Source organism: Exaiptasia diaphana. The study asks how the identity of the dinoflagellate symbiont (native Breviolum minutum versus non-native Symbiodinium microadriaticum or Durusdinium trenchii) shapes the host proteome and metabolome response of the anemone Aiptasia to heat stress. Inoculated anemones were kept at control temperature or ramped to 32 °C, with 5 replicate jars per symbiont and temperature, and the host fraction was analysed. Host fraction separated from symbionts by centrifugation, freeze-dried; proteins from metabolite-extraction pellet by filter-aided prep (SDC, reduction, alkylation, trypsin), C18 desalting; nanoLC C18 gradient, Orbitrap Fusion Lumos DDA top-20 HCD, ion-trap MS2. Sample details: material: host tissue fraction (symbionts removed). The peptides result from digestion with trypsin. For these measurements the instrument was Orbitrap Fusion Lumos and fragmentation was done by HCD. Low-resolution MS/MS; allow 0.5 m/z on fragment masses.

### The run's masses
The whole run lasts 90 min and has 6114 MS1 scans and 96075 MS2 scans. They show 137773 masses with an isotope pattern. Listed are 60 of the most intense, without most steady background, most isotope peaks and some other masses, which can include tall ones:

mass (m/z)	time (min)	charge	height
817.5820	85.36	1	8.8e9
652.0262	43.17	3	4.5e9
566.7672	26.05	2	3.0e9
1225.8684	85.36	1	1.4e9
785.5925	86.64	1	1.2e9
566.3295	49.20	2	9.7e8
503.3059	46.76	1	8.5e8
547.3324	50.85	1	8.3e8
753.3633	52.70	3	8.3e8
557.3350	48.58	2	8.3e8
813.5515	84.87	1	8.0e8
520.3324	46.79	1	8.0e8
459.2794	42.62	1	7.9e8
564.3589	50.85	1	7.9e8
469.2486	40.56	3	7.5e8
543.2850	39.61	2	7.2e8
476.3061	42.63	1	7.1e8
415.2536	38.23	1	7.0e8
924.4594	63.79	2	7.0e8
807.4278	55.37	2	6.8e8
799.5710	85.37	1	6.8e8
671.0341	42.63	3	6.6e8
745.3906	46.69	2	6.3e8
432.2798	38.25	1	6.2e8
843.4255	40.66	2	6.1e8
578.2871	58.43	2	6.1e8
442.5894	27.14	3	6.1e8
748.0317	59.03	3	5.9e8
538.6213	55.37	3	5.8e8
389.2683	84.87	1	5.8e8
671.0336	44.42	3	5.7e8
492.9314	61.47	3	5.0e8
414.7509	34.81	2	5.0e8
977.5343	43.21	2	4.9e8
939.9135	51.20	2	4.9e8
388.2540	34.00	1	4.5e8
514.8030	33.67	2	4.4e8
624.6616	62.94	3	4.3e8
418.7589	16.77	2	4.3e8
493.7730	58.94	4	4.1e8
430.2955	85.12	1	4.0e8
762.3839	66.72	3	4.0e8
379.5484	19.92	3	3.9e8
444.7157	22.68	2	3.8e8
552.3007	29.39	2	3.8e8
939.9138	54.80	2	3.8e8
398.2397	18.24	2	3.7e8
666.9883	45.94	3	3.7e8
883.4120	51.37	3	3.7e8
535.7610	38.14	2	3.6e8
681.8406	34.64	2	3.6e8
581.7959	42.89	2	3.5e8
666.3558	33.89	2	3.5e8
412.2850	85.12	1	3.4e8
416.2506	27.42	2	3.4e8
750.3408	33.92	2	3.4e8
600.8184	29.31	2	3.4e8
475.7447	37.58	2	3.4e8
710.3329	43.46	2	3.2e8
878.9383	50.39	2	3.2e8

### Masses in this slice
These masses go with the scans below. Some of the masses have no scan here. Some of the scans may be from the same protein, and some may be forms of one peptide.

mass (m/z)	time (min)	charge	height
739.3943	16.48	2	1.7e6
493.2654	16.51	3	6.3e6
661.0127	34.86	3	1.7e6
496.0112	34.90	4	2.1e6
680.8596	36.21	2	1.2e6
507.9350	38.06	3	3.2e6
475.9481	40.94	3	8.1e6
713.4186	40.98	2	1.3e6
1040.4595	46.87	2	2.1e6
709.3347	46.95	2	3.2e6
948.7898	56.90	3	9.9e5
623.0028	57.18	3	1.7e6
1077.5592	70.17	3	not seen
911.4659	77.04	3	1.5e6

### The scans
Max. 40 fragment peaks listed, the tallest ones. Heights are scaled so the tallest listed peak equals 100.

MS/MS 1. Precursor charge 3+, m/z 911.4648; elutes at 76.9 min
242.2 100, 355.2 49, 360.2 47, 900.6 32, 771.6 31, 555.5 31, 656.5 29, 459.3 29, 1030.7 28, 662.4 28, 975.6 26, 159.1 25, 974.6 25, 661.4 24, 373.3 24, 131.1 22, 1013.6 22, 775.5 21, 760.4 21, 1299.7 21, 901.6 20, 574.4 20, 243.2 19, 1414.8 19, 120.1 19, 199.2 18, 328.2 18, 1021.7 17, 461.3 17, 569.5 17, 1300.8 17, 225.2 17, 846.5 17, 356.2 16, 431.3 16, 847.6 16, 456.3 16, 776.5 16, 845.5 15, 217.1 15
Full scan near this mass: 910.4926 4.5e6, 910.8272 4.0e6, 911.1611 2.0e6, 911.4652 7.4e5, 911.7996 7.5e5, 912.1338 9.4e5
Match: LQLLTPFDVWDGNDLEDM(+57.02)TVLIK (confidence 0.10) or LQLLTPFDVWDGNDLE(+57.02)DMTVLIK (confidence 0.10) or LQLLTPFDVWDGNDLED(+57.02)MTVLIK (confidence 0.05) or LQLLTPFDVWDGND(+57.02)LEDMTVLIK (confidence 0.05)
The fragments leave the site open.
From: Aconitate hydratase, mitochondrial (A0A913X5C2), if the peptide is right
Assignments, assuming the first:
242.2 100 b2+, 355.2 49 b3+, 360.2 47 none, 900.6 32 a8+, 771.6 31 none, 555.5 31 y5-H2O+, 656.5 29 none, 459.3 29 none, 1030.7 28 none, 662.4 28 none, 975.6 26 none, 159.1 25 immonium W, 974.6 25 none, 661.4 24 none, 373.3 24 y3+, 131.1 22 none, 1013.6 22 none, 775.5 21 none, 760.4 21 y13++, 1299.7 21 none, 901.6 20 none, 574.4 20 none, 243.2 19 none, 1414.8 19 none, 120.1 19 immonium F, 199.2 18 none, 328.2 18 none, 1021.7 17 none, 461.3 17 none, 569.5 17 b5+, 1300.8 17 none, 225.2 17 b2-NH3+, 846.5 17 none, 356.2 16 b3+ 13C, 431.3 16 none, 847.6 16 none, 456.3 16 none, 776.5 16 none, 845.5 15 none, 217.1 15 none

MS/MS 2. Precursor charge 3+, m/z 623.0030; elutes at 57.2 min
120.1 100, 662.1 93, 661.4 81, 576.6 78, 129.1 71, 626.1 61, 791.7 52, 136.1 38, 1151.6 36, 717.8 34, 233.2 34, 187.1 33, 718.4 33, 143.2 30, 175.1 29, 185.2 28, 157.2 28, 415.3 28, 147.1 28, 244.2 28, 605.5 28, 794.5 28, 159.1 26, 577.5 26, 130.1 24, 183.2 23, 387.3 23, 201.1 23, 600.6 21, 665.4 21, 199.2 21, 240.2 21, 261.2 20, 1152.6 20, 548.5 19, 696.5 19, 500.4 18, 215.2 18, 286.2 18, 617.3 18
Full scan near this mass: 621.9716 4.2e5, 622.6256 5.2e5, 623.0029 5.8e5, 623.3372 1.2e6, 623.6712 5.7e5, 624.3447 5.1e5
Match: EGVFIAVGGDKEYTLLR (confidence 0.99)
From: Dystroglycan-type cadherin-like domain-containing protein (A0A913WQ87)
Assignments:
120.1 100 immonium F, 662.1 93 none, 661.4 81 y12++, 576.6 78 y10++, 129.1 71 none, 626.1 61 y11++, 791.7 52 y14++, 136.1 38 immonium Y, 1151.6 36 y10+, 717.8 34 y13++, 233.2 34 none, 187.1 33 b2+, 718.4 33 none, 143.2 30 none, 175.1 29 y1+, 185.2 28 none, 157.2 28 y1-H2O+, 415.3 28 b4-H2O+, 147.1 28 none, 244.2 28 none, 605.5 28 none, 794.5 28 y6+, 159.1 26 a2+, 577.5 26 none, 130.1 24 none, 183.2 23 none, 387.3 23 b8++, 201.1 23 y3++, 600.6 21 none, 665.4 21 y5+, 199.2 21 none, 240.2 21 none, 261.2 20 none, 1152.6 20 y10+ 13C, 548.5 19 none, 696.5 19 none, 500.4 18 none, 215.2 18 none, 286.2 18 b3+, 617.3 18 none

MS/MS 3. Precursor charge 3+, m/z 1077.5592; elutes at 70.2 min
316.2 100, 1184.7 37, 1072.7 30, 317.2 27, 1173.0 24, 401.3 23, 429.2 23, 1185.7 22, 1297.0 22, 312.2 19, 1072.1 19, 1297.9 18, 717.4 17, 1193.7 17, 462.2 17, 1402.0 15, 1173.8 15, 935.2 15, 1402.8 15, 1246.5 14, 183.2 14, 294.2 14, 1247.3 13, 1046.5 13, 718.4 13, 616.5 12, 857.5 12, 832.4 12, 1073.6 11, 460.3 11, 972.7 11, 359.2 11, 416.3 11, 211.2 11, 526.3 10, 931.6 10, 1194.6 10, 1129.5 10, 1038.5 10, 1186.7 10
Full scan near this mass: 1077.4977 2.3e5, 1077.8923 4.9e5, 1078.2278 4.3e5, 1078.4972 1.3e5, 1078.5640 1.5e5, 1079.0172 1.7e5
Match: (-17.03)-QGM(+15.99)LPLTFSNPVDYDKIQPDDKISLVGLK (confidence 0.99)
From: Aconitate hydratase, mitochondrial (A0A913X5C2)
Assignments:
316.2 100 b3+, 1184.7 37 y11+, 1072.7 30 none, 317.2 27 none, 1173.0 24 y21++, 401.3 23 a4+, 429.2 23 b4+, 1185.7 22 y11+ 13C, 1297.0 22 y23++, 312.2 19 none, 1072.1 19 y19++, 1297.9 18 none, 717.4 17 none, 1193.7 17 none, 462.2 17 none, 1402.0 15 y25++, 1173.8 15 none, 935.2 15 y25+++, 1402.8 15 none, 1246.5 14 y22++, 183.2 14 none, 294.2 14 none, 1247.3 13 none, 1046.5 13 none, 718.4 13 none, 616.5 12 y6+, 857.5 12 y8+, 832.4 12 none, 1073.6 11 none, 460.3 11 none, 972.7 11 y9+, 359.2 11 none, 416.3 11 y4+, 211.2 11 none, 526.3 10 b5+, 931.6 10 none, 1194.6 10 none, 1129.5 10 y20++, 1038.5 10 none, 1186.7 10 none

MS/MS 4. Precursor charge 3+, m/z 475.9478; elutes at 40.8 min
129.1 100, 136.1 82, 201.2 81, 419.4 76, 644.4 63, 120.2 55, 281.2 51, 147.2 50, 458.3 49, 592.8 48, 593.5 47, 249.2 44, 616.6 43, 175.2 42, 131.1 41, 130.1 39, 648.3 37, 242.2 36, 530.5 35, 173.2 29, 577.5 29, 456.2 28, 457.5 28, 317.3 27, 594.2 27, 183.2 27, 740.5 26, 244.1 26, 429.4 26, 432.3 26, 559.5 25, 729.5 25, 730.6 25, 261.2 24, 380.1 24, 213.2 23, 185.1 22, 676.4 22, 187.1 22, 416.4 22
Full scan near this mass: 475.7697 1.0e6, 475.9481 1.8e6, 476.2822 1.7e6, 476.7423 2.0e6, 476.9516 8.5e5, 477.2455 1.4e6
Match: IQPDDKISLVGLK (confidence 0.99)
From: Aconitate hydratase, mitochondrial (A0A913X5C2)
Assignments:
129.1 100 y1-H2O+, 136.1 82 none, 201.2 81 none, 419.4 76 none, 644.4 63 none, 120.2 55 none, 281.2 51 none, 147.2 50 y1+, 458.3 49 none, 592.8 48 y11++, 593.5 47 none, 249.2 44 none, 616.6 43 y6+, 175.2 42 none, 131.1 41 none, 130.1 39 none, 648.3 37 none, 242.2 36 b2+, 530.5 35 none, 173.2 29 none, 577.5 29 none, 456.2 28 none, 457.5 28 none, 317.3 27 y3+, 594.2 27 none, 183.2 27 none, 740.5 26 none, 244.1 26 none, 429.4 26 y8++, 432.3 26 none, 559.5 25 none, 729.5 25 y7+, 730.6 25 none, 261.2 24 none, 380.1 24 none, 213.2 23 none, 185.1 22 none, 676.4 22 none, 187.1 22 none, 416.4 22 y4+

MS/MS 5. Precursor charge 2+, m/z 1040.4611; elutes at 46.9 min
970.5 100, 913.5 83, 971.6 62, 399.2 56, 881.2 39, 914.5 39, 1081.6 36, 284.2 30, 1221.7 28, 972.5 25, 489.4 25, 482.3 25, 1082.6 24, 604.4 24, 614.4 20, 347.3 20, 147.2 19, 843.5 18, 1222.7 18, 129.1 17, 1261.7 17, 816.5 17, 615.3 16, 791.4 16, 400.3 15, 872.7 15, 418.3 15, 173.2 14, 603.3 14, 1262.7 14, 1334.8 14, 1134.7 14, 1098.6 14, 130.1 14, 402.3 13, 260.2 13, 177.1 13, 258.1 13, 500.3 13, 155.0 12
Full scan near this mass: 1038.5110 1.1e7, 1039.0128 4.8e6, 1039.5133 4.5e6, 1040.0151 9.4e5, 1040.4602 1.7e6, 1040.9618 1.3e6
Match: GFDPGEDTYQGPPDDAASLK (confidence 0.99)
From: Aconitate hydratase, mitochondrial (A0A913X5C2)
Assignments:
970.5 100 y10+, 913.5 83 y9+, 971.6 62 y10+ 13C, 399.2 56 b4-H2O+, 881.2 39 y17++, 914.5 39 y9+ 13C, 1081.6 36 y11-NH3+, 284.2 30 none, 1221.7 28 none, 972.5 25 none, 489.4 25 y5+, 482.3 25 none, 1082.6 24 y11-NH3+ 13C, 604.4 24 y6+, 614.4 20 none, 347.3 20 y3+, 147.2 19 y1+, 843.5 18 none, 1222.7 18 none, 129.1 17 y1-H2O+, 1261.7 17 y12+, 816.5 17 y8+, 615.3 16 none, 791.4 16 a8+, 400.3 15 none, 872.7 15 none, 418.3 15 y4+, 173.2 14 none, 603.3 14 b6+, 1262.7 14 y12+ 13C, 1334.8 14 none, 1134.7 14 none, 1098.6 14 y11+, 130.1 14 none, 402.3 13 none, 260.2 13 y2+, 177.1 13 a2+, 258.1 13 none, 500.3 13 none, 155.0 12 none

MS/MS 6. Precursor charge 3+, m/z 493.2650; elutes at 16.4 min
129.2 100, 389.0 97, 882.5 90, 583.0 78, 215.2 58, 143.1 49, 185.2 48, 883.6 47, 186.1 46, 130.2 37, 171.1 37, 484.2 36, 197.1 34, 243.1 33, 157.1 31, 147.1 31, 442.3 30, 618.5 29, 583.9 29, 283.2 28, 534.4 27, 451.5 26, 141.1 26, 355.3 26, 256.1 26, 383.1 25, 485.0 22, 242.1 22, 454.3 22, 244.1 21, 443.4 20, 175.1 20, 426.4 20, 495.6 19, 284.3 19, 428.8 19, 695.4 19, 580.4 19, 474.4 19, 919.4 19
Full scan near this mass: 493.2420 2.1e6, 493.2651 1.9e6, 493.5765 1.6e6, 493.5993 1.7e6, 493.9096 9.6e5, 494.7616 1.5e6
Match: ELAPGKPVEC(+57.02)HIK (confidence 0.99)
From: Aconitate hydratase, mitochondrial (A0A913X5C2)
Assignments:
129.2 100 y1-H2O+, 389.0 97 y10+++, 882.5 90 y7+, 583.0 78 y10++, 215.2 58 a2+, 143.1 49 none, 185.2 48 none, 883.6 47 y7+ 13C, 186.1 46 none, 130.2 37 none, 171.1 37 none, 484.2 36 none, 197.1 34 none, 243.1 33 b2+, 157.1 31 none, 147.1 31 y1+, 442.3 30 none, 618.5 29 y11++, 583.9 29 none, 283.2 28 none, 534.4 27 y9++, 451.5 26 none, 141.1 26 none, 355.3 26 none, 256.1 26 none, 383.1 25 none, 485.0 22 none, 242.1 22 y2-H2O+, 454.3 22 none, 244.1 21 none, 443.4 20 none, 175.1 20 none, 426.4 20 none, 495.6 19 none, 284.3 19 none, 428.8 19 none, 695.4 19 none, 580.4 19 none, 474.4 19 none, 919.4 19 none

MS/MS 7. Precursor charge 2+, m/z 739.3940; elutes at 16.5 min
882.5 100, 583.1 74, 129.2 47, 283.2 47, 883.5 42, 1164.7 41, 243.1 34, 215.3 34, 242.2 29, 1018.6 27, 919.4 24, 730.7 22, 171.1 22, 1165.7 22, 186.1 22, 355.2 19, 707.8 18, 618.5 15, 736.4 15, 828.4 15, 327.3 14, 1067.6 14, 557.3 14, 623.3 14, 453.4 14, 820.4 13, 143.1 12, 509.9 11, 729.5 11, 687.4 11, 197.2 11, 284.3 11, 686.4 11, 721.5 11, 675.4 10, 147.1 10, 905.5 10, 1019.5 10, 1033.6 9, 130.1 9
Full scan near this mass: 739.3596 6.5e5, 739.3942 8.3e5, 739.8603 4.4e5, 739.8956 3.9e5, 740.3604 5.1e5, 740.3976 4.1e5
The same neutral mass as scan 6, at another charge and at about the same time. Shared peaks include that scan's b2+, y1+, y7+, y10++ and y11++.
Match: ELAPGKPVEC(+57.02)HIK (confidence 0.99)
From: Aconitate hydratase, mitochondrial (A0A913X5C2)
Assignments:
882.5 100 y7+, 583.1 74 y10++, 129.2 47 y1-H2O+, 283.2 47 none, 883.5 42 y7+ 13C, 1164.7 41 y10+, 243.1 34 b2+, 215.3 34 a2+, 242.2 29 y2-H2O+, 1018.6 27 none, 919.4 24 none, 730.7 22 precursor-H2O++, 171.1 22 none, 1165.7 22 y10+ 13C, 186.1 22 none, 355.2 19 none, 707.8 18 none, 618.5 15 y11++, 736.4 15 none, 828.4 15 none, 327.3 14 none, 1067.6 14 y9+, 557.3 14 y4+, 623.3 14 none, 453.4 14 none, 820.4 13 none, 143.1 12 none, 509.9 11 none, 729.5 11 none, 687.4 11 none, 197.2 11 none, 284.3 11 none, 686.4 11 y5+, 721.5 11 none, 675.4 10 b7-H2O+ or y12++, 147.1 10 y1+, 905.5 10 none, 1019.5 10 none, 1033.6 9 none, 130.1 9 none

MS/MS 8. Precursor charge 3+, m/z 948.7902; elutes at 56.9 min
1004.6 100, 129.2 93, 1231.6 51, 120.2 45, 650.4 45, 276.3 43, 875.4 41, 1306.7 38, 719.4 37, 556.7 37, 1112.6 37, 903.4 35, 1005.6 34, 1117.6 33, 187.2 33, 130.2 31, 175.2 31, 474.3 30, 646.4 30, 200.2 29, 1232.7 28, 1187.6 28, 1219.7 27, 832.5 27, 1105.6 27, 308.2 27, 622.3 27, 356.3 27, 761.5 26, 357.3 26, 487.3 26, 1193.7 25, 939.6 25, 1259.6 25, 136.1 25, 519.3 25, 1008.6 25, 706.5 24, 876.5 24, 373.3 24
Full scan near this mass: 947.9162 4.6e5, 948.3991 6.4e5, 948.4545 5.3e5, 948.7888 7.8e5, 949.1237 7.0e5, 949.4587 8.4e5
Match: GHLDNISNNM(+15.99)FIGAINIENDTANNVK (confidence 0.90)
From: Aconitate hydratase, mitochondrial (A0A913X5C2)
Assignments:
1004.6 100 y9+, 129.2 93 y1-H2O+, 1231.6 51 y11+, 120.2 45 immonium F, 650.4 45 b6+, 276.3 43 none, 875.4 41 y8+, 1306.7 38 none, 719.4 37 b7-H2O+, 556.7 37 b10++, 1112.6 37 b10+, 903.4 35 none, 1005.6 34 y9+ 13C, 1117.6 33 y10+, 187.2 33 none, 130.2 31 none, 175.2 31 none, 474.3 30 y4+, 646.4 30 y6+, 200.2 29 none, 1232.7 28 y11+ 13C, 1187.6 28 none, 1219.7 27 none, 832.5 27 none, 1105.6 27 none, 308.2 27 b3+, 622.3 27 a6+, 356.3 27 none, 761.5 26 y7+, 357.3 26 none, 487.3 26 none, 1193.7 25 none, 939.6 25 none, 1259.6 25 b11+, 136.1 25 none, 519.3 25 b5-H2O+, 1008.6 25 none, 706.5 24 b13-H2O++, 876.5 24 y8+ 13C, 373.3 24 none

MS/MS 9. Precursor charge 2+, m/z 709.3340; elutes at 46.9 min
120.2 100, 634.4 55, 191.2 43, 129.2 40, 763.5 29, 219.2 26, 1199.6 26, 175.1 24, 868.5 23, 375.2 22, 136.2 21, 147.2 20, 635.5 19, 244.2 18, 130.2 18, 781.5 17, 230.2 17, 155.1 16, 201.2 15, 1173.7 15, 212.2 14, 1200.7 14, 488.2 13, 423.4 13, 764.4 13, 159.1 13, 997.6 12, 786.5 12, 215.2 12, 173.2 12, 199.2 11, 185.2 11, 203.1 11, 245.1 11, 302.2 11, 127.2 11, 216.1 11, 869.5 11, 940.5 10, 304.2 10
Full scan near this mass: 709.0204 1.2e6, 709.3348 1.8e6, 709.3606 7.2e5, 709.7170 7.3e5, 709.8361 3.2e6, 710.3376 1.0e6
Match: FASDESFPNYIK (confidence 0.99)
From: Dystroglycan-type cadherin-like domain-containing protein (A0A913WQ87)
Assignments:
120.2 100 none, 634.4 55 y5+, 191.2 43 a2+, 129.2 40 y1-H2O+, 763.5 29 y6-H2O+, 219.2 26 b2+, 1199.6 26 y10+, 175.1 24 none, 868.5 23 y7+, 375.2 22 none, 136.2 21 immonium Y, 147.2 20 y1+, 635.5 19 y5+ 13C, 244.2 18 none, 130.2 18 none, 781.5 17 y6+, 230.2 17 none, 155.1 16 none, 201.2 15 b2-H2O+, 1173.7 15 none, 212.2 14 none, 1200.7 14 y10+ 13C, 488.2 13 none, 423.4 13 y3+, 764.4 13 none, 159.1 13 none, 997.6 12 y8+, 786.5 12 none, 215.2 12 none, 173.2 12 none, 199.2 11 none, 185.2 11 none, 203.1 11 none, 245.1 11 none, 302.2 11 none, 127.2 11 none, 216.1 11 none, 869.5 11 y7+ 13C, 940.5 10 none, 304.2 10 none

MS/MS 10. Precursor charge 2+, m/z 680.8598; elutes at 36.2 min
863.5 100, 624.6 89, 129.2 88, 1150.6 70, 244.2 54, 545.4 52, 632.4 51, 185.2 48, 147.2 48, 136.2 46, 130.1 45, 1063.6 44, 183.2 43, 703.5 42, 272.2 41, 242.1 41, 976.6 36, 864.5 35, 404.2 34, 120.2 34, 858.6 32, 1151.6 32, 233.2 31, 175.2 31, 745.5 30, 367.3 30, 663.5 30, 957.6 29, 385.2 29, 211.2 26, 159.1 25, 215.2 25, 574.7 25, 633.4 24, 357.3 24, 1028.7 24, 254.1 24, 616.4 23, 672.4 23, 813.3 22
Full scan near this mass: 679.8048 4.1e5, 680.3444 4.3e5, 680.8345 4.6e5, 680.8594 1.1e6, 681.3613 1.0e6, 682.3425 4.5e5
Match: LPSSIC(+57.02)ASPTSLK (confidence 0.99)
From: Glypican-4 (A0A913XP64)
Assignments:
863.5 100 y8+, 624.6 89 y12++, 129.2 88 y1-H2O+, 1150.6 70 y11+, 244.2 54 none, 545.4 52 y5+, 632.4 51 y6+, 185.2 48 none, 147.2 48 y1+, 136.2 46 none, 130.1 45 none, 1063.6 44 y10+, 183.2 43 a2+, 703.5 42 y7+, 272.2 41 none, 242.1 41 y2-H2O+, 976.6 36 y9+, 864.5 35 y8+ 13C, 404.2 34 none, 120.2 34 none, 858.6 32 none, 1151.6 32 y11+ 13C, 233.2 31 none, 175.2 31 none, 745.5 30 none, 367.3 30 b4-H2O+, 663.5 30 none, 957.6 29 none, 385.2 29 b4+, 211.2 26 b2+, 159.1 25 none, 215.2 25 none, 574.7 25 none, 633.4 24 y6+ 13C, 357.3 24 a4+, 1028.7 24 none, 254.1 24 none, 616.4 23 none, 672.4 23 none, 813.3 22 none

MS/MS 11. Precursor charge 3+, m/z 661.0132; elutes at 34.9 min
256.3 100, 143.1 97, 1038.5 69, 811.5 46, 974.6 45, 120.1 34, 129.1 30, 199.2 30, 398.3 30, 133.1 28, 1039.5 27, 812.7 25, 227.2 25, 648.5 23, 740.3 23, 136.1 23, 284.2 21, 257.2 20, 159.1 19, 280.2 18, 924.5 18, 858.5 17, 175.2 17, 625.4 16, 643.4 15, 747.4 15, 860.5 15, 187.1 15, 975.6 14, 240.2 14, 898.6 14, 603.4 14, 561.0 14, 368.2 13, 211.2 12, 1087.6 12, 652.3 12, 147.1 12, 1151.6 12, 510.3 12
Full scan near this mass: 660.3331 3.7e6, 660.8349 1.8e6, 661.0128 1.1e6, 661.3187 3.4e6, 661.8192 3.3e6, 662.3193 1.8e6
Match: DAATPRPQLQYHDSILR (confidence 0.90)
From: Dystroglycan-type cadherin-like domain-containing protein (A0A913WQ87)
Assignments:
256.3 100 none, 143.1 97 none, 1038.5 69 none, 811.5 46 y13++, 974.6 45 none, 120.1 34 none, 129.1 30 none, 199.2 30 none, 398.3 30 none, 133.1 28 none, 1039.5 27 none, 812.7 25 none, 227.2 25 none, 648.5 23 none, 740.3 23 y6+, 136.1 23 immonium Y, 284.2 21 none, 257.2 20 none, 159.1 19 a2+, 280.2 18 none, 924.5 18 y16-H2O++, 858.5 17 none, 175.2 17 y1+, 625.4 16 none, 643.4 15 none, 747.4 15 b13++, 860.5 15 none, 187.1 15 b2+, 975.6 14 none, 240.2 14 b3-H2O+, 898.6 14 none, 603.4 14 y5+, 561.0 14 none, 368.2 13 none, 211.2 12 none, 1087.6 12 none, 652.3 12 none, 147.1 12 none, 1151.6 12 none, 510.3 12 none

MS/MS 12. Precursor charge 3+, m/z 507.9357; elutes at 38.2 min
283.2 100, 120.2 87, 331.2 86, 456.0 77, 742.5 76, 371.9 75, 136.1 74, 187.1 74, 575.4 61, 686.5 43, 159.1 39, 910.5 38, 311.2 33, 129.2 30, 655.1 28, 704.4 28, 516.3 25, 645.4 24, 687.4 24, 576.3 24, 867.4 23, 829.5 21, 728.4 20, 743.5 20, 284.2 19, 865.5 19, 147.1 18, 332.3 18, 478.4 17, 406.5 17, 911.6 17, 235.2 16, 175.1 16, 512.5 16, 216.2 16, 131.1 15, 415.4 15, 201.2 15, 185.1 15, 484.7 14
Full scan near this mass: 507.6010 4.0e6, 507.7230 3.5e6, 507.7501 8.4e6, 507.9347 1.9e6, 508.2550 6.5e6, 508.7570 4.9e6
Match: no peptide assigned

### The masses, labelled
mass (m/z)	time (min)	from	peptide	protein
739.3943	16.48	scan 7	ELAPGKPVEC(+57.02)HIK	Aconitate hydratase, mitochondrial (A0A913X5C2)
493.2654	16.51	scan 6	ELAPGKPVEC(+57.02)HIK	Aconitate hydratase, mitochondrial (A0A913X5C2)
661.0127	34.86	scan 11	DAATPRPQLQYHDSILR	Dystroglycan-type cadherin-like domain-containing protein (A0A913WQ87)
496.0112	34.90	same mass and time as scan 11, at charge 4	DAATPRPQLQYHDSILR	Dystroglycan-type cadherin-like domain-containing protein (A0A913WQ87)
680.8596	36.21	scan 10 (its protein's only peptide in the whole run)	LPSSIC(+57.02)ASPTSLK	Glypican-4 (A0A913XP64) (rests on one peptide)
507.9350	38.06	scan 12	unknown	-
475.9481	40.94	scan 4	IQPDDKISLVGLK	Aconitate hydratase, mitochondrial (A0A913X5C2)
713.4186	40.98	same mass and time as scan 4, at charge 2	IQPDDKISLVGLK	Aconitate hydratase, mitochondrial (A0A913X5C2)
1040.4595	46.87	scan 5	GFDPGEDTYQGPPDDAASLK	Aconitate hydratase, mitochondrial (A0A913X5C2)
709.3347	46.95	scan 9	FASDESFPNYIK	Dystroglycan-type cadherin-like domain-containing protein (A0A913WQ87)
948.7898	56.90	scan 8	GHLDNISNNM(+15.99)FIGAINIENDTANNVK	Aconitate hydratase, mitochondrial (A0A913X5C2)
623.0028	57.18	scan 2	EGVFIAVGGDKEYTLLR	Dystroglycan-type cadherin-like domain-containing protein (A0A913WQ87)
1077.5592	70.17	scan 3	(-17.03)-QGM(+15.99)LPLTFSNPVDYDKIQPDDKISLVGLK	Aconitate hydratase, mitochondrial (A0A913X5C2)
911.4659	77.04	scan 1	LQLLTPFDVWDGNDLEDM(+57.02)TVLIK (only a guess)	Aconitate hydratase, mitochondrial (A0A913X5C2), if the peptide is right

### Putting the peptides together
- Scans 2, 9 and 11: 3 peptides of Dystroglycan-type cadherin-like domain-containing protein (A0A913WQ87). These scans cover residues 44-55, 188-204 and 313-329 of its 409 residues.
- Scans 3, 4, 5, 6, 7 and 8: 5 peptides of Aconitate hydratase, mitochondrial (A0A913X5C2). These scans cover residues 536-555, 608-633 and 702-743 of its 778 residues. Scan 1 may belong here too.